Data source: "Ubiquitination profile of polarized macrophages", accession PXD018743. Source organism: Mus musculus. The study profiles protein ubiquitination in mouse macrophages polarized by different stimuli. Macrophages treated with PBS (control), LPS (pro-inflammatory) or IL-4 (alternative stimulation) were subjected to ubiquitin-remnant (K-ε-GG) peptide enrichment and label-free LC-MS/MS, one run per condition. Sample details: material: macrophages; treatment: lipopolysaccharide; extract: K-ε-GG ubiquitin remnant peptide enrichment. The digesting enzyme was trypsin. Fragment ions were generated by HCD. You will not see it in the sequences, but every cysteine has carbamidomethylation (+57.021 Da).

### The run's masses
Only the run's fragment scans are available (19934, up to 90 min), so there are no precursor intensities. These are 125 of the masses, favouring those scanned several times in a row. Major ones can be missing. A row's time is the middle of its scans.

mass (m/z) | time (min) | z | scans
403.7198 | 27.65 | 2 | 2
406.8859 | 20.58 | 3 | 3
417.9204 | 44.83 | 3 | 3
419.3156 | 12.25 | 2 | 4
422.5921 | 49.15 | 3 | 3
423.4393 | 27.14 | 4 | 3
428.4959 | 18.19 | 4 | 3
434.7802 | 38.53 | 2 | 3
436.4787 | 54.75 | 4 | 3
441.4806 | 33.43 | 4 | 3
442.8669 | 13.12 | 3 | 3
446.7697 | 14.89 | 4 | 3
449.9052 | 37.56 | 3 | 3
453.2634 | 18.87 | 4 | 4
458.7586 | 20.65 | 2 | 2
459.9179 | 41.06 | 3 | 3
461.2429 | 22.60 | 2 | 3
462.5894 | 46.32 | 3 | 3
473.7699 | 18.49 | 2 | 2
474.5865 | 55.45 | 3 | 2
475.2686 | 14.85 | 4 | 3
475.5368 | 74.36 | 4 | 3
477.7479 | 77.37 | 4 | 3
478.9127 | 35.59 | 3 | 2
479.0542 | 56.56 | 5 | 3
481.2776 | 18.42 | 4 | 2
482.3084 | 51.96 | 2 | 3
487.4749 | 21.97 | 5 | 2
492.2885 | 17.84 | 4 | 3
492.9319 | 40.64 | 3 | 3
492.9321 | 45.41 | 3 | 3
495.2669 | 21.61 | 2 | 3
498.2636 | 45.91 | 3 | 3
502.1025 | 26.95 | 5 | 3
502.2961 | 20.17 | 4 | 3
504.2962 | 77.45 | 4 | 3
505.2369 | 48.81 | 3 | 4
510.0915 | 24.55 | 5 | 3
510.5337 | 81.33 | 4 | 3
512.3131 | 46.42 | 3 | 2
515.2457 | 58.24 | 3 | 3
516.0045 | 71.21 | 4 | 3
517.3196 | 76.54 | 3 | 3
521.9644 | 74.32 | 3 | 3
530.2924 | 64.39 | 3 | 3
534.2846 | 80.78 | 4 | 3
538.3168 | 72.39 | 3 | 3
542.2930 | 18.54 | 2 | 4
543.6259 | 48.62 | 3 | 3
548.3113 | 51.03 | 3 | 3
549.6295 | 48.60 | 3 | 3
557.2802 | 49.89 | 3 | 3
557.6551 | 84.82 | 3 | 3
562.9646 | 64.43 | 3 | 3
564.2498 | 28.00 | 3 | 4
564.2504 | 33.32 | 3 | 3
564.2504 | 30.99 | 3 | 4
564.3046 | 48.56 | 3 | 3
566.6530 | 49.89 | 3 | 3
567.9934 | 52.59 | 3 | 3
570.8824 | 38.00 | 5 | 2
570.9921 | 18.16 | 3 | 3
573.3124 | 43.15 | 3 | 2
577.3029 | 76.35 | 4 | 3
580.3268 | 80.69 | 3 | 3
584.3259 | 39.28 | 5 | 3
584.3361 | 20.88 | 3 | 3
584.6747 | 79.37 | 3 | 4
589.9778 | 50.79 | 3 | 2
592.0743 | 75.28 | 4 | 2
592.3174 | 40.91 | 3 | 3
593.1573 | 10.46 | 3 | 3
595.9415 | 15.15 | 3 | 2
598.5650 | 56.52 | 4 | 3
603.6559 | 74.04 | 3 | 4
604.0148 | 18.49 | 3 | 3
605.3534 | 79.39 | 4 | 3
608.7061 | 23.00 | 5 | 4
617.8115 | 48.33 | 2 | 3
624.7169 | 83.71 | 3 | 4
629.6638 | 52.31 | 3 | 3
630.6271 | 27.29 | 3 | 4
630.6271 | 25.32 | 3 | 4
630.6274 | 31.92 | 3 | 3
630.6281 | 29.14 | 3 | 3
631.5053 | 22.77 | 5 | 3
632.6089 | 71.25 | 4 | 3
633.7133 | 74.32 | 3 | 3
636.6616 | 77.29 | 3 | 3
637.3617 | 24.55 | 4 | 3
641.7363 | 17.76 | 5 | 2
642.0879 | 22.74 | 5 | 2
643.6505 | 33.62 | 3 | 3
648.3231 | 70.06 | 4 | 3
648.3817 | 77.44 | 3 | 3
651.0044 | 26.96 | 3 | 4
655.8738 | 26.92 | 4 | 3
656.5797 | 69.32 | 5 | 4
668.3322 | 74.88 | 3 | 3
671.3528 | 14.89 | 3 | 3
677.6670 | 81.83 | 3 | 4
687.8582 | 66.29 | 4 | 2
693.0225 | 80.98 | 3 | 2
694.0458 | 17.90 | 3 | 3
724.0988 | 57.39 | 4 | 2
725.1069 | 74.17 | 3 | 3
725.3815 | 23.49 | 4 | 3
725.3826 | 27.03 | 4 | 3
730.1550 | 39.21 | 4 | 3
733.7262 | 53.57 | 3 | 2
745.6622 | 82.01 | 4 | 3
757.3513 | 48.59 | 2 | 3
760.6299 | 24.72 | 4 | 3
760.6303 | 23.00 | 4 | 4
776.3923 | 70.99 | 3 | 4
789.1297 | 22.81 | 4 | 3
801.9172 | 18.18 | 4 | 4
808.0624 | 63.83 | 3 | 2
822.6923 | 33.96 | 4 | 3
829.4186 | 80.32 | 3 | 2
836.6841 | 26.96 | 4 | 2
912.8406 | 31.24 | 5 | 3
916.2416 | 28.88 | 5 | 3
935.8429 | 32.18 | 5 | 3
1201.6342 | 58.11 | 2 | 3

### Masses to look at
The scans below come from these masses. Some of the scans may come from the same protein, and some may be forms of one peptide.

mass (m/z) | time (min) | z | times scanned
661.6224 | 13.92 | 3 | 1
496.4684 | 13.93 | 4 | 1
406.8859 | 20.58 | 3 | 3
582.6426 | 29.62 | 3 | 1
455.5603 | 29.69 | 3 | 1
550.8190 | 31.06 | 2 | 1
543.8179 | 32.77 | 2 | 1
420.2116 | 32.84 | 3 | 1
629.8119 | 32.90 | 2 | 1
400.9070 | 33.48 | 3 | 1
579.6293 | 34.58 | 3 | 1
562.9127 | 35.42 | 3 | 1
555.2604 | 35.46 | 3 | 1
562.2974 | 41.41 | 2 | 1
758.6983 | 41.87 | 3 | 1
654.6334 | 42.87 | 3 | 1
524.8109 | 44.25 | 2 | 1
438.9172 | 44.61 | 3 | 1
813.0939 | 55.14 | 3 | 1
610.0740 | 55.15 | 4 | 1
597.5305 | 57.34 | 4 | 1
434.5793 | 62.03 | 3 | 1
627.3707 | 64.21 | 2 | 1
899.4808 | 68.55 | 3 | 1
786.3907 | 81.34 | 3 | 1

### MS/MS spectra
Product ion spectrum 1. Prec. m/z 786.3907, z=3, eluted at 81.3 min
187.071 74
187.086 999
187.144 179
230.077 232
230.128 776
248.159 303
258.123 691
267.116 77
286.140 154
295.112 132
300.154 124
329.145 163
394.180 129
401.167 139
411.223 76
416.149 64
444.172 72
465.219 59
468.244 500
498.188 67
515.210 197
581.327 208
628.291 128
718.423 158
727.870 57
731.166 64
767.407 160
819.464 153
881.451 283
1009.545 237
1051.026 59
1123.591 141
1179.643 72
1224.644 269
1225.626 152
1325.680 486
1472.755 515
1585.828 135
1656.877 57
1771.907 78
Peptide: AWNDVDALFTTK(+114.04)NWLGYTK
Reliability: very strong
Other candidates: none
Protein: Spermatogenesis-defective protein 39 homolog (Vipas39, Q8BGQ1)
Peak identities:
187.071 74 int DA
187.086 999 n/a
187.144 179 n/a
230.077 232 int ND
230.128 776 a2
248.159 303 y2
258.123 691 b2
267.116 77 n/a
286.140 154 int VDA
295.112 132 n/a
300.154 124 int DAL
329.145 163 int NDV
394.180 129 n/a
401.167 139 int DVDA
411.223 76 y3
416.149 64 n/a
444.172 72 int NDVD
465.219 59 n/a
468.244 500 y4
498.188 67 n/a
515.210 197 n/a
581.327 208 y5
628.291 128 n/a
718.423 158 n/a
727.870 57 y11-H2O²⁺
731.166 64 n/a
767.407 160 y6
819.464 153 n/a
881.451 283 y7
1009.545 237 n/a
1051.026 59 n/a
1123.591 141 y8
1179.643 72 n/a
1224.644 269 y9
1225.626 152 n/a
1325.680 486 y10
1472.755 515 y11
1585.828 135 y12
1656.877 57 y13
1771.907 78 y14

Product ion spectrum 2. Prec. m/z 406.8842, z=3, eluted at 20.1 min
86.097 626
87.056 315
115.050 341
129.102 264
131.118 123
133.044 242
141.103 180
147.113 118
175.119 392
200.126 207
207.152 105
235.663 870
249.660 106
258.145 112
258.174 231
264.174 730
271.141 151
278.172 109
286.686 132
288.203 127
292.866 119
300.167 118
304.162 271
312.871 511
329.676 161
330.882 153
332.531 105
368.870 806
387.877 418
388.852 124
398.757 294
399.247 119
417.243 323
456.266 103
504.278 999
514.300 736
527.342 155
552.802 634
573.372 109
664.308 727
Peptide: RGK(+114.04)VCSLER
Reliability: very strong
Other candidates: none
Protein: Spermatogenesis-defective protein 39 homolog (Vipas39, Q8BGQ1)
Peak identities:
86.097 626 imm. L/I
87.056 315 n/a
115.050 341 n/a
129.102 264 n/a
131.118 123 n/a
133.044 242 imm. C(cam)
141.103 180 n/a
147.113 118 n/a
175.119 392 y1
200.126 207 n/a
207.152 105 n/a
235.663 870 n/a
249.660 106 n/a
258.145 112 n/a
258.174 231 n/a
264.174 730 n/a
271.141 151 n/a
278.172 109 b4²⁺
286.686 132 n/a
288.203 127 n/a
292.866 119 n/a
300.167 118 n/a
304.162 271 y2
312.871 511 n/a
329.676 161 n/a
330.882 153 n/a
332.531 105 n/a
368.870 806 n/a
387.877 418 n/a
388.852 124 n/a
398.757 294 n/a
399.247 119 n/a
417.243 323 y3
456.266 103 b3
504.278 999 y4
514.300 736 n/a
527.342 155 n/a
552.802 634 n/a
573.372 109 n/a
664.308 727 y5

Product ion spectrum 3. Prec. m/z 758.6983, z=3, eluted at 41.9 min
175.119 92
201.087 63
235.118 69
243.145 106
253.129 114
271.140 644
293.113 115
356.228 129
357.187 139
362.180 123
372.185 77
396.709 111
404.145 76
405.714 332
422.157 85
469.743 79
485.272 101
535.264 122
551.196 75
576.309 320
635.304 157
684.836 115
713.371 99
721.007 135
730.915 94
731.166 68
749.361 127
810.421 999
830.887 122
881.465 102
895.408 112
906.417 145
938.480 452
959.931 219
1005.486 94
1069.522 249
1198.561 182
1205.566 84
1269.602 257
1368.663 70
Peptide: IK(+114.04)EEYEVAEMGAPHGSASVR
Reliability: very strong
Other candidates: none
Protein: Interferon-induced transmembrane protein 3 (Ifitm3, Q9CQW9)
Peak identities:
175.119 92 y1
201.087 63 int AE
235.118 69 int PH
243.145 106 n/a
253.129 114 n/a
271.140 644 n/a
293.113 115 int EY
356.228 129 b2
357.187 139 y7²⁺
362.180 123 n/a
372.185 77 int K(+114.04)E
396.709 111 y8-H2O²⁺
404.145 76 int EEY-H2O
405.714 332 y8²⁺
422.157 85 int EEY
469.743 79 y10²⁺
485.272 101 b3
535.264 122 y11²⁺
551.196 75 int EEYE
576.309 320 y6
635.304 157 y13²⁺
684.836 115 y14²⁺
713.371 99 y7
721.007 135 y19³⁺
730.915 94 n/a
731.166 68 n/a
749.361 127 y15²⁺
810.421 999 y8
830.887 122 y16²⁺
881.465 102 y9
895.408 112 y17²⁺
906.417 145 b6
938.480 452 y10
959.931 219 y18²⁺
1005.486 94 b7
1069.522 249 y11
1198.561 182 y12
1205.566 84 b9
1269.602 257 y13
1368.663 70 y14

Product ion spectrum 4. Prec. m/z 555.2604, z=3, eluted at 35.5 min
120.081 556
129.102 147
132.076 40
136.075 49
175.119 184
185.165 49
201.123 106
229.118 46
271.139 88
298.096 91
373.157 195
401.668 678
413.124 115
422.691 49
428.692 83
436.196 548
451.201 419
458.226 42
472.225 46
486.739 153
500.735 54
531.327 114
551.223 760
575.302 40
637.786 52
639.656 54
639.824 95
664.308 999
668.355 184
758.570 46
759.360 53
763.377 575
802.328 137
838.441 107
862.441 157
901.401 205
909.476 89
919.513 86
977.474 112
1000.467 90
Peptide: FK(+114.04)CHDVVIDTCR
Reliability: very strong
Other candidates: none
Protein: Spermatogenesis-defective protein 39 homolog (Vipas39, Q8BGQ1)
Peak identities:
120.081 556 imm. F
129.102 147 n/a
132.076 40 n/a
136.075 49 n/a
175.119 184 y1
185.165 49 n/a
201.123 106 int ID-CO
229.118 46 int ID
271.139 88 n/a
298.096 91 int CH
373.157 195 n/a
401.668 678 b5²⁺
413.124 115 int CHD
422.691 49 n/a
428.692 83 n/a
436.196 548 y3
451.201 419 b6²⁺
458.226 42 n/a
472.225 46 n/a
486.739 153 n/a
500.735 54 b7²⁺
531.327 114 n/a
551.223 760 y4
575.302 40 n/a
637.786 52 y10²⁺
639.656 54 n/a
639.824 95 n/a
664.308 999 y5
668.355 184 n/a
758.570 46 n/a
759.360 53 n/a
763.377 575 y6
802.328 137 b5
838.441 107 n/a
862.441 157 y7
901.401 205 b6
909.476 89 n/a
919.513 86 n/a
977.474 112 y8
1000.467 90 b7

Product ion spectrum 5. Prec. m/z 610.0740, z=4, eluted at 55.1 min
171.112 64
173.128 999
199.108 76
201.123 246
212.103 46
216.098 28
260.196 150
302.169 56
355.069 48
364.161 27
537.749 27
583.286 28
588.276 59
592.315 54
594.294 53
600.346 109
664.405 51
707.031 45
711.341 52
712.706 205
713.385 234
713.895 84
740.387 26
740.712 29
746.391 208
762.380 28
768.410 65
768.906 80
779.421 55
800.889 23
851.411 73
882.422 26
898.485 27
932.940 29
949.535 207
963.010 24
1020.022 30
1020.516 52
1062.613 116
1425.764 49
Peptide: SITPNEK(+114.04)QPEHLGLDQYIIK
Reliability: very strong
Other candidates: none
Protein: Calcium uptake protein 1, mitochondrial (Micu1, Q8VCX5)
Peak identities:
171.112 64 int LG
173.128 999 a2
199.108 76 int TP
201.123 246 b2
212.103 46 int PN
216.098 28 n/a
260.196 150 y2
302.169 56 b3
355.069 48 n/a
364.161 27 int PEH
537.749 27 n/a
583.286 28 n/a
588.276 59 n/a
592.315 54 n/a
594.294 53 n/a
600.346 109 y10²⁺
664.405 51 y5
707.031 45 n/a
711.341 52 int PNEK(+114.04)Q
712.706 205 y17³⁺
713.385 234 y12²⁺
713.895 84 n/a
740.387 26 n/a
740.712 29 n/a
746.391 208 y18³⁺
762.380 28 n/a
768.410 65 y13-H2O²⁺
768.906 80 y13-NH3²⁺
779.421 55 y6
800.889 23 n/a
851.411 73 n/a
882.422 26 n/a
898.485 27 y14²⁺
932.940 29 n/a
949.535 207 y8
963.010 24 y15²⁺
1020.022 30 y16²⁺
1020.516 52 y16²⁺ isotope
1062.613 116 y9
1425.764 49 y12

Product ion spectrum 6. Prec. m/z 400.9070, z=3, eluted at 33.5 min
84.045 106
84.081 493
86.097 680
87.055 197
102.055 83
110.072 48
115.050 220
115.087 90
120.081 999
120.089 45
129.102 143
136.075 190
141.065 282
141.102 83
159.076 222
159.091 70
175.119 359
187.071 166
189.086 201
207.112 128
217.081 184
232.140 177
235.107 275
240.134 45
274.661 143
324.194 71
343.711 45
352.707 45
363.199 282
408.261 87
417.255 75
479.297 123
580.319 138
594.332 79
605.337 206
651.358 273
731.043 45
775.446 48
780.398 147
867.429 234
Peptide: QAILAVK(+114.04)STR
Reliability: strong
Other candidates: none
Protein: Pleckstrin homology-like domain family A member 1 (Phlda1, Q62392)
Peak identities:
84.045 106 imm. Q-NH3
84.081 493 n/a
86.097 680 imm. L/I
87.055 197 n/a
102.055 83 n/a
110.072 48 n/a
115.050 220 n/a
115.087 90 n/a
120.081 999 n/a
120.089 45 n/a
129.102 143 n/a
136.075 190 n/a
141.065 282 n/a
141.102 83 n/a
159.076 222 n/a
159.091 70 n/a
175.119 359 y1
187.071 166 n/a
189.086 201 n/a
207.112 128 n/a
217.081 184 n/a
232.140 177 n/a
235.107 275 n/a
240.134 45 n/a
274.661 143 n/a
324.194 71 n/a
343.711 45 n/a
352.707 45 y5²⁺
363.199 282 y3
408.261 87 b4-H2O
417.255 75 n/a
479.297 123 b5-H2O
580.319 138 n/a
594.332 79 n/a
605.337 206 y4
651.358 273 n/a
731.043 45 n/a
775.446 48 y6
780.398 147 n/a
867.429 234 n/a

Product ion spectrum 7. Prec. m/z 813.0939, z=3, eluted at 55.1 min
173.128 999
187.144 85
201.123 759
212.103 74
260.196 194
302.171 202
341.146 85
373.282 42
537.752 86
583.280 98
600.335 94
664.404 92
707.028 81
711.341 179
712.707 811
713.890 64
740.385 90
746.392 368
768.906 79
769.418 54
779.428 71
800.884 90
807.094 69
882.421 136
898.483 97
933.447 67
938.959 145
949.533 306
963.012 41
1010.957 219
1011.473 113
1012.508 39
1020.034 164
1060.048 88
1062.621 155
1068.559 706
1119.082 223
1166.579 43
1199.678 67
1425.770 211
Same neutral mass as scan 5, at another charge and at about the same time. Shared peaks include scan 5's y9, y10²⁺, y12, y14²⁺, y15²⁺, y16²⁺, y17³⁺ and y18³⁺.
Peptide: SITPNEK(+114.04)QPEHLGLDQYIIK
Reliability: very strong
Other candidates: none
Protein: Calcium uptake protein 1, mitochondrial (Micu1, Q8VCX5)
Peak identities:
173.128 999 a2
187.144 85 y3²⁺
201.123 759 b2
212.103 74 int PN
260.196 194 y2
302.171 202 b3
341.146 85 int PNE
373.282 42 y3
537.752 86 n/a
583.280 98 int PNEK(+114.04)
600.335 94 y10²⁺
664.404 92 y5
707.028 81 n/a
711.341 179 int PNEK(+114.04)Q
712.707 811 y17³⁺
713.890 64 n/a
740.385 90 n/a
746.392 368 y18³⁺
768.906 79 y13-NH3²⁺
769.418 54 n/a
779.428 71 y6
800.884 90 n/a
807.094 69 precursor-H2O³⁺
882.421 136 n/a
898.483 97 y14²⁺
933.447 67 n/a
938.959 145 n/a
949.533 306 y8
963.012 41 y15²⁺
1010.957 219 n/a
1011.473 113 n/a
1012.508 39 b8
1020.034 164 y16²⁺
1060.048 88 y17-NH3²⁺
1062.621 155 y9
1068.559 706 y17²⁺
1119.082 223 y18²⁺
1166.579 43 n/a
1199.678 67 y10
1425.770 211 y12

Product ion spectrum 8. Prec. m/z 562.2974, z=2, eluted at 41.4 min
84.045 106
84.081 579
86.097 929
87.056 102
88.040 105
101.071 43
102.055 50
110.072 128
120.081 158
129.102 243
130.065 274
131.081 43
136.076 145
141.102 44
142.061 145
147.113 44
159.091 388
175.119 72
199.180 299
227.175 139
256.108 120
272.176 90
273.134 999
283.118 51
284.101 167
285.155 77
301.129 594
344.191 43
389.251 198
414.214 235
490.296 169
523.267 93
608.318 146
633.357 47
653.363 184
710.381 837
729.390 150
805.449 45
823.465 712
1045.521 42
Peptide: NWLGYTK(+114.04)K
Reliability: very strong
Other candidates: none
Protein: Spermatogenesis-defective protein 39 homolog (Vipas39, Q8BGQ1)
Peak identities:
84.045 106 n/a
84.081 579 imm. K-NH3
86.097 929 imm. L/I
87.056 102 a1
88.040 105 n/a
101.071 43 n/a
102.055 50 n/a
110.072 128 n/a
120.081 158 n/a
129.102 243 y1-H2O
130.065 274 n/a
131.081 43 n/a
136.076 145 imm. Y
141.102 44 n/a
142.061 145 n/a
147.113 44 y1
159.091 388 imm. W
175.119 72 n/a
199.180 299 n/a
227.175 139 n/a
256.108 120 n/a
272.176 90 n/a
273.134 999 a2
283.118 51 b2-H2O
284.101 167 b2-NH3
285.155 77 n/a
301.129 594 b2
344.191 43 int TK(+114.04)
389.251 198 y2
414.214 235 b3
490.296 169 y3
523.267 93 n/a
608.318 146 n/a
633.357 47 n/a
653.363 184 y4
710.381 837 y5
729.390 150 n/a
805.449 45 y6-H2O
823.465 712 y6
1045.521 42 n/a

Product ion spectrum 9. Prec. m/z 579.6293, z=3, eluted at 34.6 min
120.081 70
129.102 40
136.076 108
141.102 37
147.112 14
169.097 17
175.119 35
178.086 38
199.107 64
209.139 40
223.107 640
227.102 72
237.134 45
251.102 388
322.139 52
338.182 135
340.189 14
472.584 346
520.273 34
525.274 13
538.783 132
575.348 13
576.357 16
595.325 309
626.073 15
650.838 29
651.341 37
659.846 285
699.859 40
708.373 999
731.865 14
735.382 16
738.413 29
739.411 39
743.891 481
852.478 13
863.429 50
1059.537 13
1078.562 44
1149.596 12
Peptide: SYAPELGRPK(+114.04)GEYR
Reliability: very strong
Other candidates: none
Protein: Spermatogenesis-defective protein 39 homolog (Vipas39, Q8BGQ1)
Peak identities:
120.081 70 n/a
129.102 40 n/a
136.076 108 imm. Y
141.102 37 int AP-CO
147.112 14 n/a
169.097 17 int AP
175.119 35 y1
178.086 38 n/a
199.107 64 int PE-CO
209.139 40 n/a
223.107 640 a2
227.102 72 int PE
237.134 45 n/a
251.102 388 b2
322.139 52 b3
338.182 135 y2
340.189 14 int PEL
472.584 346 y11³⁺
520.273 34 n/a
525.274 13 n/a
538.783 132 y8²⁺
575.348 13 n/a
576.357 16 n/a
595.325 309 y9²⁺
626.073 15 n/a
650.838 29 y10-H2O²⁺
651.341 37 y10-H2O²⁺ isotope
659.846 285 y10²⁺
699.859 40 y11-NH3²⁺
708.373 999 y11²⁺
731.865 14 n/a
735.382 16 y12-NH3²⁺
738.413 29 n/a
739.411 39 n/a
743.891 481 y12²⁺
852.478 13 n/a
863.429 50 y6
1059.537 13 y8-NH3
1078.562 44 n/a
1149.596 12 n/a

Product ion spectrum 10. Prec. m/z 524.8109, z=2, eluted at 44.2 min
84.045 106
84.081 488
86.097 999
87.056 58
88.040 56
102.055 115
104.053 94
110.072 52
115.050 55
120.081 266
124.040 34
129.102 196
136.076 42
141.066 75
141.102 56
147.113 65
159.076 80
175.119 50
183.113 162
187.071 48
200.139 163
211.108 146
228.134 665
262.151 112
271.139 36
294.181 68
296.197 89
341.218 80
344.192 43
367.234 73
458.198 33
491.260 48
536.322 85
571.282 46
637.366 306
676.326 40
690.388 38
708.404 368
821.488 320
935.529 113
Peptide: LNLATK(+114.04)FK
Reliability: very strong
Other candidates: none
Protein: Spermatogenesis-defective protein 39 homolog (Vipas39, Q8BGQ1)
Peak identities:
84.045 106 n/a
84.081 488 imm. K-NH3
86.097 999 imm. L/I
87.056 58 imm. N
88.040 56 n/a
102.055 115 n/a
104.053 94 n/a
110.072 52 n/a
115.050 55 n/a
120.081 266 imm. F
124.040 34 n/a
129.102 196 y1-H2O
136.076 42 n/a
141.066 75 n/a
141.102 56 n/a
147.113 65 y1
159.076 80 n/a
175.119 50 n/a
183.113 162 n/a
187.071 48 n/a
200.139 163 a2
211.108 146 b2-NH3
228.134 665 b2
262.151 112 n/a
271.139 36 n/a
294.181 68 y2
296.197 89 n/a
341.218 80 b3
344.192 43 int TK(+114.04)
367.234 73 n/a
458.198 33 n/a
491.260 48 int TK(+114.04)F
536.322 85 y3
571.282 46 n/a
637.366 306 y4
676.326 40 n/a
690.388 38 y5-H2O
708.404 368 y5
821.488 320 y6
935.529 113 y7

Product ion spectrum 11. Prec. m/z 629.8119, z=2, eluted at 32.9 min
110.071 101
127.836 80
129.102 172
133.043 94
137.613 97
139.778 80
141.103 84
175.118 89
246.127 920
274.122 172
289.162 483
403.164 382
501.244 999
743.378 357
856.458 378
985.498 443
Peptide: CLELK(+114.04)PDNR
Reliability: very strong
Other candidates: none
Protein: Peroxisomal targeting signal 1 receptor (Pex5, O09012)
Peak identities:
110.071 101 n/a
127.836 80 n/a
129.102 172 n/a
133.043 94 a1
137.613 97 n/a
139.778 80 n/a
141.103 84 n/a
175.118 89 y1
246.127 920 a2
274.122 172 b2
289.162 483 y2
403.164 382 b3
501.244 999 y4
743.378 357 y5
856.458 378 y6
985.498 443 y7

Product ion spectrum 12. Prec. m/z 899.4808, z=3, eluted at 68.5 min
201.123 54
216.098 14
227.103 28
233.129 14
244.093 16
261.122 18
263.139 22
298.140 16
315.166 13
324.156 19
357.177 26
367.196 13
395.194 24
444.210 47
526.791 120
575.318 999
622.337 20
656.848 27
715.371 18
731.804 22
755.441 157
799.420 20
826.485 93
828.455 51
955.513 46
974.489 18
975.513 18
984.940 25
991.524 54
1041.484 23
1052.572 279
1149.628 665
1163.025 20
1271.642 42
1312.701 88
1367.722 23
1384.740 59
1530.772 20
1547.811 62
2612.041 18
Peptide: SINELK(+114.04)NTSGLLYPPEAPELQIR
Reliability: very strong
Other candidates: none
Protein: Trafficking protein particle complex 8 (Trappc8, A0A286YCX6)
Peak identities:
201.123 54 b2
216.098 14 int NT
227.103 28 int PE
233.129 14 int YP-CO
244.093 16 int NE
261.122 18 int YP
263.139 22 n/a
298.140 16 b3-NH3
315.166 13 b3
324.156 19 int PPE
357.177 26 int INE
367.196 13 n/a
395.194 24 int PPEA
444.210 47 b4
526.791 120 y9²⁺
575.318 999 y10²⁺
622.337 20 n/a
656.848 27 y11²⁺
715.371 18 n/a
731.804 22 n/a
755.441 157 y6
799.420 20 b6
826.485 93 y7
828.455 51 n/a
955.513 46 y8
974.489 18 n/a
975.513 18 n/a
984.940 25 n/a
991.524 54 n/a
1041.484 23 n/a
1052.572 279 y9
1149.628 665 y10
1163.025 20 n/a
1271.642 42 n/a
1312.701 88 y11
1367.722 23 b12-NH3
1384.740 59 b12
1530.772 20 b13-NH3
1547.811 62 b13
2612.041 18 n/a

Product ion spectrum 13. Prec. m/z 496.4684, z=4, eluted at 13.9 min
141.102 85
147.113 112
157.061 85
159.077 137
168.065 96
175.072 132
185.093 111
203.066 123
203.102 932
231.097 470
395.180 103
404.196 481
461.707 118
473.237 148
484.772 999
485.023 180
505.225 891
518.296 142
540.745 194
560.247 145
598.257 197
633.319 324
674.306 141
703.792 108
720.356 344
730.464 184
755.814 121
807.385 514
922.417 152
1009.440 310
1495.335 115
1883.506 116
Peptide: TEK(+114.04)SGGNDASDSSDNKEK
Reliability: very strong
Other candidates: none
Protein: Abasic site processing protein HMCES (Hmces, Q8R1M0)
Peak identities:
141.102 85 n/a
147.113 112 y1
157.061 85 int SS-H2O
159.077 137 int AS
168.065 96 n/a
175.072 132 int SS
185.093 111 n/a
203.066 123 int SD
203.102 932 a2
231.097 470 b2
395.180 103 n/a
404.196 481 y7²⁺
461.707 118 y8²⁺
473.237 148 b3
484.772 999 n/a
485.023 180 n/a
505.225 891 y9²⁺
518.296 142 y4
540.745 194 y10²⁺
560.247 145 n/a
598.257 197 y11²⁺
633.319 324 y5
674.306 141 b6
703.792 108 y14-NH3²⁺
720.356 344 y6
730.464 184 n/a
755.814 121 y15²⁺
807.385 514 y7
922.417 152 y8
1009.440 310 y9
1495.335 115 n/a
1883.506 116 n/a

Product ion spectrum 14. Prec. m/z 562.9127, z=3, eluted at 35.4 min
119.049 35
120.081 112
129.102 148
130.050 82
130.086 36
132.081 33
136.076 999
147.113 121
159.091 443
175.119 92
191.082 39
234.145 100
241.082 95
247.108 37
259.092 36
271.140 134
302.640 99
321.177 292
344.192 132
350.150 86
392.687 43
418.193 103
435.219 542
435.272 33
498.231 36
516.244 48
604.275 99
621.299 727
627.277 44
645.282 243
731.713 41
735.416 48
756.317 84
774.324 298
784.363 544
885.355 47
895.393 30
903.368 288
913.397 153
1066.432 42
Peptide: TK(+114.04)GDEEEYWNSSK
Reliability: very strong
Other candidates: none
Protein: Spermatogenesis-defective protein 39 homolog (Vipas39, Q8BGQ1)
Peak identities:
119.049 35 n/a
120.081 112 n/a
129.102 148 y1-H2O
130.050 82 n/a
130.086 36 y1-NH3
132.081 33 n/a
136.076 999 imm. Y
147.113 121 y1
159.091 443 imm. W
175.119 92 n/a
191.082 39 n/a
234.145 100 y2
241.082 95 int EE-H2O
247.108 37 n/a
259.092 36 int EE
271.140 134 n/a
302.640 99 y5-NH3²⁺
321.177 292 y3
344.192 132 b2
350.150 86 int YW
392.687 43 y6²⁺
418.193 103 y4-NH3
435.219 542 y4
435.272 33 n/a
498.231 36 b4-H2O
516.244 48 b4
604.275 99 y5-NH3
621.299 727 y5
627.277 44 b5-H2O
645.282 243 b5
731.713 41 n/a
735.416 48 n/a
756.317 84 b6-H2O
774.324 298 b6
784.363 544 y6
885.355 47 b7-H2O
895.393 30 y7-H2O
903.368 288 b7
913.397 153 y7
1066.432 42 b8

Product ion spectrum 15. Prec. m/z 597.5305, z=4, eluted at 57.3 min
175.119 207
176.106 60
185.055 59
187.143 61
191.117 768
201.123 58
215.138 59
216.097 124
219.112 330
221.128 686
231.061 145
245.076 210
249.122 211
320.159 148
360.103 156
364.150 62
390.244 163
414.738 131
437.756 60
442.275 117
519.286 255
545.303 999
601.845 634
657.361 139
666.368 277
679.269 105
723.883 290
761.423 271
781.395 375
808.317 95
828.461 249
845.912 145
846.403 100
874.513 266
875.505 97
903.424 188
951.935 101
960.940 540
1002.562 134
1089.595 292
Peptide: AFTFDDEDDELSQLK(+114.04)ESKR
Reliability: very strong
Other candidates: none
Protein: Spermatogenesis-defective protein 39 homolog (Vipas39, Q8BGQ1)
Peak identities:
175.119 207 y1
176.106 60 n/a
185.055 59 n/a
187.143 61 n/a
191.117 768 a2
201.123 58 int LS
215.138 59 n/a
216.097 124 int SQ
219.112 330 b2
221.128 686 int FT-CO
231.061 145 int DD
245.076 210 int DE
249.122 211 int FT
320.159 148 b3
360.103 156 int DDE
364.150 62 int TFD
390.244 163 y3
414.738 131 n/a
437.756 60 y6²⁺
442.275 117 n/a
519.286 255 y4
545.303 999 y8²⁺
601.845 634 y9²⁺
657.361 139 y10-H2O²⁺
666.368 277 y10²⁺
679.269 105 b6-H2O
723.883 290 y11²⁺
761.423 271 y5
781.395 375 y12²⁺
808.317 95 b7-H2O
828.461 249 n/a
845.912 145 y13²⁺
846.403 100 n/a
874.513 266 y6
875.505 97 n/a
903.424 188 y14²⁺
951.935 101 y15-H2O²⁺
960.940 540 y15²⁺
1002.562 134 y7
1089.595 292 y8

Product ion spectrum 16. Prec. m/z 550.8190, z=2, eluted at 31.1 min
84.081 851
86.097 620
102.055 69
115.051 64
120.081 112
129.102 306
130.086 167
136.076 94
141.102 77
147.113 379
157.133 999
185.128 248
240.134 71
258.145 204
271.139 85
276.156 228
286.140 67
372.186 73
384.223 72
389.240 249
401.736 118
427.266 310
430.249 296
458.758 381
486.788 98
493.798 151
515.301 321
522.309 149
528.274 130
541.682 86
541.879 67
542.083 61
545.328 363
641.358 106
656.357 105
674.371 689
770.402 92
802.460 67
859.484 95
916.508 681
Peptide: ALK(+114.04)EGVLEK
Reliability: very strong
Other candidates: none
Protein: Pleckstrin homology-like domain family A member 1 (Phlda1, Q62392)
Peak identities:
84.081 851 imm. K-NH3
86.097 620 imm. L/I
102.055 69 imm. E
115.051 64 n/a
120.081 112 n/a
129.102 306 y1-H2O
130.086 167 y1-NH3
136.076 94 n/a
141.102 77 n/a
147.113 379 y1
157.133 999 a2
185.128 248 b2
240.134 71 n/a
258.145 204 y2-H2O
271.139 85 n/a
276.156 228 y2
286.140 67 int EGV
372.186 73 int K(+114.04)E
384.223 72 n/a
389.240 249 y3
401.736 118 n/a
427.266 310 b3
430.249 296 n/a
458.758 381 y7²⁺
486.788 98 n/a
493.798 151 n/a
515.301 321 y8²⁺
522.309 149 n/a
528.274 130 int K(+114.04)EGV
541.682 86 n/a
541.879 67 n/a
542.083 61 n/a
545.328 363 y5
641.358 106 n/a
656.357 105 y6-H2O
674.371 689 y6
770.402 92 n/a
802.460 67 n/a
859.484 95 n/a
916.508 681 y7

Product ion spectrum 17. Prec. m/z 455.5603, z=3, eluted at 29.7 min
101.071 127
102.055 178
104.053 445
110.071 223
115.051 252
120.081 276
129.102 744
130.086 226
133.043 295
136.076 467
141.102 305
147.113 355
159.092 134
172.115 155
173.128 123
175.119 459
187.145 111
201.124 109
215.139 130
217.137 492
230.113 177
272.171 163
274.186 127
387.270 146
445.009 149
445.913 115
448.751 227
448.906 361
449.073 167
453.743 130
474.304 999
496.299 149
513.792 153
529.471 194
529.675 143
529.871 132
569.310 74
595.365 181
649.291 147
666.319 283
Peptide: MLENSGCK(+114.04)ALK
Reliability: weak
Other candidates: none
Protein: Pleckstrin homology-like domain family A member 1 (Phlda1, Q62392), if the peptide is right
Peak identities:
101.071 127 n/a
102.055 178 imm. E
104.053 445 imm. M
110.071 223 n/a
115.051 252 n/a
120.081 276 n/a
129.102 744 y1-H2O
130.086 226 y1-NH3
133.043 295 imm. C(cam)
136.076 467 n/a
141.102 305 n/a
147.113 355 y1
159.092 134 n/a
172.115 155 n/a
173.128 123 n/a
175.119 459 n/a
187.145 111 n/a
201.124 109 n/a
215.139 130 n/a
217.137 492 a2
230.113 177 n/a
272.171 163 n/a
274.186 127 n/a
387.270 146 n/a
445.009 149 n/a
445.913 115 n/a
448.751 227 n/a
448.906 361 n/a
449.073 167 n/a
453.743 130 n/a
474.304 999 n/a
496.299 149 n/a
513.792 153 n/a
529.471 194 n/a
529.675 143 n/a
529.871 132 n/a
569.310 74 n/a
595.365 181 n/a
649.291 147 n/a
666.319 283 n/a

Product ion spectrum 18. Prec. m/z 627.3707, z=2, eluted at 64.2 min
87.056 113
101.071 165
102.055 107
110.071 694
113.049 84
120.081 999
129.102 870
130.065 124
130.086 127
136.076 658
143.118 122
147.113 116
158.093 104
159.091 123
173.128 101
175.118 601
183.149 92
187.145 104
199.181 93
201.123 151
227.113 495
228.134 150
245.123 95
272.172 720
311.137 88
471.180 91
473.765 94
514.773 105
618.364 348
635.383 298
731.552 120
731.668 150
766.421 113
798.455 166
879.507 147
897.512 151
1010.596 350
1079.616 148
Peptide: SRIVYFILSR
Reliability: very strong
Other candidates: none
Protein: Anoctamin-6 (Ano6, Q6P9J9)
Peak identities:
87.056 113 n/a
101.071 165 n/a
102.055 107 n/a
110.071 694 n/a
113.049 84 n/a
120.081 999 imm. F
129.102 870 n/a
130.065 124 n/a
130.086 127 n/a
136.076 658 imm. Y
143.118 122 n/a
147.113 116 n/a
158.093 104 y1-NH3
159.091 123 n/a
173.128 101 int LS-CO
175.118 601 y1
183.149 92 n/a
187.145 104 n/a
199.181 93 n/a
201.123 151 int LS
227.113 495 b2-NH3
228.134 150 n/a
245.123 95 y2-NH3
272.172 720 n/a
311.137 88 int YF
471.180 91 n/a
473.765 94 n/a
514.773 105 n/a
618.364 348 precursor-H2O²⁺
635.383 298 y5
731.552 120 n/a
731.668 150 n/a
766.421 113 b6
798.455 166 y6
879.507 147 b7
897.512 151 y7
1010.596 350 y8
1079.616 148 b9

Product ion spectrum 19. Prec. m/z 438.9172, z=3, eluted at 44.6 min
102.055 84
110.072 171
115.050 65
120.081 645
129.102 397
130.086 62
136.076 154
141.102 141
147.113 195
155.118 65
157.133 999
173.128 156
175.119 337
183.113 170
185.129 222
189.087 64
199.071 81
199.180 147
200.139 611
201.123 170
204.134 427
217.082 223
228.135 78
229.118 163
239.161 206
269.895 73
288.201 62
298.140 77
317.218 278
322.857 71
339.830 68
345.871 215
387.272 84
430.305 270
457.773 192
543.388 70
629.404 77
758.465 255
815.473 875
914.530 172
Peptide: ALDTVGEK(+114.04)VLR
Reliability: very strong
Other candidates: none
Protein: Protein UXT (Uxt, Q9WTZ0)
Peak identities:
102.055 84 imm. E
110.072 171 n/a
115.050 65 n/a
120.081 645 n/a
129.102 397 n/a
130.086 62 n/a
136.076 154 n/a
141.102 141 n/a
147.113 195 n/a
155.118 65 n/a
157.133 999 a2
173.128 156 n/a
175.119 337 y1
183.113 170 n/a
185.129 222 b2
189.087 64 n/a
199.071 81 n/a
199.180 147 n/a
200.139 611 n/a
201.123 170 n/a
204.134 427 n/a
217.082 223 n/a
228.135 78 n/a
229.118 163 n/a
239.161 206 n/a
269.895 73 n/a
288.201 62 y2
298.140 77 n/a
317.218 278 n/a
322.857 71 n/a
339.830 68 n/a
345.871 215 n/a
387.272 84 y3
430.305 270 n/a
457.773 192 y7²⁺
543.388 70 n/a
629.404 77 y4
758.465 255 n/a
815.473 875 y6
914.530 172 y7

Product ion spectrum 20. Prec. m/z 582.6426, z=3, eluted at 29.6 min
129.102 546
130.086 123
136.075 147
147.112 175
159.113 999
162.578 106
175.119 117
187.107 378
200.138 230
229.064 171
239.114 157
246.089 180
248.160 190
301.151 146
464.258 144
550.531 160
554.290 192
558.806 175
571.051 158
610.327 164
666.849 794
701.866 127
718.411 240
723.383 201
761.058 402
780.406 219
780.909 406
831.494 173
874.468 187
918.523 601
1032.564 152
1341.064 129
Peptide: SVNISENKDAK(+114.04)LASR
Reliability: strong
Other candidates: none
Protein: Trafficking protein particle complex 8 (Trappc8, A0A286YCX6)
Peak identities:
129.102 546 n/a
130.086 123 n/a
136.075 147 n/a
147.112 175 n/a
159.113 999 a2
162.578 106 n/a
175.119 117 y1
187.107 378 b2
200.138 230 n/a
229.064 171 n/a
239.114 157 n/a
246.089 180 n/a
248.160 190 n/a
301.151 146 b3
464.258 144 n/a
550.531 160 n/a
554.290 192 n/a
558.806 175 y9²⁺
571.051 158 n/a
610.327 164 n/a
666.849 794 y11²⁺
701.866 127 n/a
718.411 240 n/a
723.383 201 y12²⁺
761.058 402 n/a
780.406 219 y13²⁺
780.909 406 y13²⁺ isotope
831.494 173 n/a
874.468 187 y7
918.523 601 n/a
1032.564 152 n/a
1341.064 129 n/a

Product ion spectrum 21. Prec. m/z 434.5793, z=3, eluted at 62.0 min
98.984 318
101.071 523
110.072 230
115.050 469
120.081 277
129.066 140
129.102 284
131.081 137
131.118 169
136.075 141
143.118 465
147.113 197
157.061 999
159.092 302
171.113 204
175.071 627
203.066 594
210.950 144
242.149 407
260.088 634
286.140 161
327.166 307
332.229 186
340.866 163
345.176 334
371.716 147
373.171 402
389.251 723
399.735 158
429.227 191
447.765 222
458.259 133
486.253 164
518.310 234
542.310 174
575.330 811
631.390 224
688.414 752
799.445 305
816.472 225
Peptide: SDGLLQLWK(+114.04)K
Reliability: very strong
Other candidates: none
Protein: Pleckstrin homology-like domain family A member 1 (Phlda1, Q62392)
Peak identities:
98.984 318 n/a
101.071 523 imm. Q
110.072 230 n/a
115.050 469 n/a
120.081 277 n/a
129.066 140 n/a
129.102 284 y1-H2O
131.081 137 n/a
131.118 169 n/a
136.075 141 n/a
143.118 465 int GL-CO
147.113 197 y1
157.061 999 n/a
159.092 302 imm. W
171.113 204 int GL
175.071 627 a2
203.066 594 b2
210.950 144 n/a
242.149 407 int LQ
260.088 634 b3
286.140 161 int DGL
327.166 307 n/a
332.229 186 n/a
340.866 163 n/a
345.176 334 a4
371.716 147 n/a
373.171 402 b4
389.251 723 y2
399.735 158 n/a
429.227 191 int WK(+114.04)
447.765 222 n/a
458.259 133 a5
486.253 164 b5
518.310 234 n/a
542.310 174 int LWK(+114.04)
575.330 811 y3
631.390 224 n/a
688.414 752 y4
799.445 305 y5-NH3
816.472 225 y5

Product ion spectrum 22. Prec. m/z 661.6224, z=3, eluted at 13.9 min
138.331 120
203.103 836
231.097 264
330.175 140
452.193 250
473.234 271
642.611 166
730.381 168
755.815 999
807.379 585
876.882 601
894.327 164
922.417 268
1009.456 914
Same neutral mass as scan 13, in a different charge state and at about the same time. Recurring here: scan 13's b2, b3, y7, y8 and y15²⁺.
Peptide: TEK(+114.04)SGGNDASDSSDNKEK
Reliability: strong
Other candidates: none
Protein: Abasic site processing protein HMCES (Hmces, Q8R1M0)
Peak identities:
138.331 120 n/a
203.103 836 a2
231.097 264 b2
330.175 140 int K(+114.04)S
452.193 250 b8²⁺
473.234 271 b3
642.611 166 n/a
730.381 168 n/a
755.815 999 y15²⁺
807.379 585 y7
876.882 601 y16²⁺
894.327 164 n/a
922.417 268 y8
1009.456 914 n/a

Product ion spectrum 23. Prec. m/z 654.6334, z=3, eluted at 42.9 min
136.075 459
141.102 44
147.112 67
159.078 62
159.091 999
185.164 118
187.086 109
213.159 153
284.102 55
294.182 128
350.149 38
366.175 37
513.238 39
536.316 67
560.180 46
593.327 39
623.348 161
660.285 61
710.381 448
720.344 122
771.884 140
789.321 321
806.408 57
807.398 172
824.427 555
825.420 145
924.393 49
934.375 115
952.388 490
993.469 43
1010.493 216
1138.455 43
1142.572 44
Peptide: TKGDEEEYWNSSK(+114.04)FK
Reliability: very strong
Other candidates: none
Protein: Spermatogenesis-defective protein 39 homolog (Vipas39, Q8BGQ1)
Peak identities:
136.075 459 imm. Y
141.102 44 n/a
147.112 67 y1
159.078 62 n/a
159.091 999 imm. W
185.164 118 n/a
187.086 109 n/a
213.159 153 n/a
284.102 55 n/a
294.182 128 y2
350.149 38 int YW
366.175 37 n/a
513.238 39 b5-H2O
536.316 67 y3
560.180 46 n/a
593.327 39 n/a
623.348 161 y4
660.285 61 b6
710.381 448 y5
720.344 122 n/a
771.884 140 n/a
789.321 321 b7
806.408 57 y6-H2O
807.398 172 y6-NH3
824.427 555 y6
825.420 145 n/a
924.393 49 a8
934.375 115 b8-H2O
952.388 490 b8
993.469 43 y7-NH3
1010.493 216 y7
1138.455 43 b9
1142.572 44 n/a

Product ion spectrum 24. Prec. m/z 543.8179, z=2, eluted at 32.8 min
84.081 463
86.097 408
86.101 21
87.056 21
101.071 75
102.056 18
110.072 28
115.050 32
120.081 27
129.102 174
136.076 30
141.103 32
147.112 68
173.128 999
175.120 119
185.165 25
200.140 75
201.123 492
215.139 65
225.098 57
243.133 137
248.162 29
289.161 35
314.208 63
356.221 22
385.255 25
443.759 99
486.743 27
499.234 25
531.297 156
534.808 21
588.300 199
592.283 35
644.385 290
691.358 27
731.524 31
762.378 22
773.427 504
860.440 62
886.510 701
Peptide: TVIELK(+114.04)NR
Reliability: very strong
Other candidates: none
Protein: Leukocyte surface antigen CD47 (Cd47, Q61735)
Peak identities:
84.081 463 n/a
86.097 408 imm. L/I
86.101 21 n/a
87.056 21 imm. N
101.071 75 n/a
102.056 18 imm. E
110.072 28 n/a
115.050 32 n/a
120.081 27 n/a
129.102 174 n/a
136.076 30 n/a
141.103 32 n/a
147.112 68 n/a
173.128 999 a2
175.120 119 y1
185.165 25 n/a
200.140 75 n/a
201.123 492 b2
215.139 65 int IE-CO
225.098 57 n/a
243.133 137 int IE
248.162 29 n/a
289.161 35 y2
314.208 63 b3
356.221 22 int IEL
385.255 25 n/a
443.759 99 y6²⁺
486.743 27 n/a
499.234 25 n/a
531.297 156 y3
534.808 21 precursor-H2O²⁺
588.300 199 n/a
592.283 35 n/a
644.385 290 y4
691.358 27 n/a
731.524 31 n/a
762.378 22 n/a
773.427 504 y5
860.440 62 n/a
886.510 701 y6

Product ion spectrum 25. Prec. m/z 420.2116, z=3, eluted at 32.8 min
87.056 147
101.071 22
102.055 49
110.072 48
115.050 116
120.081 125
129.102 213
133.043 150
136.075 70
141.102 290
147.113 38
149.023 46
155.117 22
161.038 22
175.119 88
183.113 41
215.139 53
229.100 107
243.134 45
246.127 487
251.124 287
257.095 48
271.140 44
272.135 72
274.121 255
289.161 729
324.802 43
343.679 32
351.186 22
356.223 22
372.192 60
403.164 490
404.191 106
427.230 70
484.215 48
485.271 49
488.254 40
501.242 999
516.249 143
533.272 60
The same neutral mass as scan 11, at another charge and at about the same time. Recurring here: scan 11's b2, b3, y1, y2 and y4.
Peptide: CLELK(+114.04)PDNR
Reliability: very strong
Other candidates: none
Protein: Peroxisomal targeting signal 1 receptor (Pex5, O09012)
Peak identities:
87.056 147 imm. N
101.071 22 n/a
102.055 49 imm. E
110.072 48 n/a
115.050 116 n/a
120.081 125 n/a
129.102 213 n/a
133.043 150 a1
136.075 70 n/a
141.102 290 n/a
147.113 38 n/a
149.023 46 n/a
155.117 22 n/a
161.038 22 n/a
175.119 88 y1
183.113 41 n/a
215.139 53 int LE-CO
229.100 107 n/a
243.134 45 int LE
246.127 487 a2
251.124 287 y4²⁺
257.095 48 n/a
271.140 44 n/a
272.135 72 y2-NH3
274.121 255 b2
289.161 729 y2
324.802 43 n/a
343.679 32 n/a
351.186 22 n/a
356.223 22 n/a
372.192 60 y5²⁺
403.164 490 b3
404.191 106 y3
427.230 70 n/a
484.215 48 y4-NH3
485.271 49 int ELK(+114.04)
488.254 40 a4
501.242 999 y4
516.249 143 b4
533.272 60 n/a

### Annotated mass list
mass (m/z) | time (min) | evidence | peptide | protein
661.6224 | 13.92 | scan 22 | TEK(+114.04)SGGNDASDSSDNKEK | Hmces
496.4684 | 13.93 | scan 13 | TEK(+114.04)SGGNDASDSSDNKEK | Hmces
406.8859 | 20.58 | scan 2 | RGK(+114.04)VCSLER | Vipas39
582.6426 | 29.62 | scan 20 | SVNISENKDAK(+114.04)LASR | Trappc8
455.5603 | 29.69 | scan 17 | MLENSGCK(+114.04)ALK (uncertain) | Phlda1, if the peptide is right
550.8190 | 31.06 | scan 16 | ALK(+114.04)EGVLEK | Phlda1
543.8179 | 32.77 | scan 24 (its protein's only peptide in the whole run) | TVIELK(+114.04)NR | Cd47 (rests on one peptide)
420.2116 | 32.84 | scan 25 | CLELK(+114.04)PDNR | Pex5
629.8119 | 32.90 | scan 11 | CLELK(+114.04)PDNR | Pex5
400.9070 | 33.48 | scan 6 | QAILAVK(+114.04)STR | Phlda1
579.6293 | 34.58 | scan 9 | SYAPELGRPK(+114.04)GEYR | Vipas39
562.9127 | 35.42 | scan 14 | TK(+114.04)GDEEEYWNSSK | Vipas39
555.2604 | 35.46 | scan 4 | FK(+114.04)CHDVVIDTCR | Vipas39
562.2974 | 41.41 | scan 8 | NWLGYTK(+114.04)K | Vipas39
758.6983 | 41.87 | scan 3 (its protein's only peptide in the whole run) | IK(+114.04)EEYEVAEMGAPHGSASVR | Ifitm3 (rests on one peptide)
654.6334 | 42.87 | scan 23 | TKGDEEEYWNSSK(+114.04)FK | Vipas39
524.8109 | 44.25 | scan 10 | LNLATK(+114.04)FK | Vipas39
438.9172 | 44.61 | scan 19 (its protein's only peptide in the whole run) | ALDTVGEK(+114.04)VLR | Uxt (rests on one peptide)
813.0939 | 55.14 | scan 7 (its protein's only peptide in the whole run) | SITPNEK(+114.04)QPEHLGLDQYIIK | Micu1 (rests on one peptide)
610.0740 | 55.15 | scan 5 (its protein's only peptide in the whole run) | SITPNEK(+114.04)QPEHLGLDQYIIK | Micu1 (rests on one peptide)
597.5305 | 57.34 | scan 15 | AFTFDDEDDELSQLK(+114.04)ESKR | Vipas39
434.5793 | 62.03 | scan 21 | SDGLLQLWK(+114.04)K | Phlda1
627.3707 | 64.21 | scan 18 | SRIVYFILSR | Ano6
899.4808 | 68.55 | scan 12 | SINELK(+114.04)NTSGLLYPPEAPELQIR | Trappc8
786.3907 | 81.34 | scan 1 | AWNDVDALFTTK(+114.04)NWLGYTK | Vipas39

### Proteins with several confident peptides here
- Scans 1, 2, 4, 8, 9, 10, 14, 15 and 23: 9 peptides of Spermatogenesis-defective protein 39 homolog (Vipas39, Q8BGQ1). These scans cover residues 4-37, 134-147, 164-172, 380-399 and 436-453 of its 491 residues.
- Scans 6, 16 and 21: 3 peptides of Pleckstrin homology-like domain family A member 1 (Phlda1, Q62392). These scans cover residues 153-161, 163-172 and 281-290 of its 405 residues. Scan 17 may belong here too.
- Scans 12 and 20: 2 peptides of Trafficking protein particle complex 8 (Trappc8, A0A286YCX6). These scans cover residues 402-424 and 1137-1151 of its 1437 residues.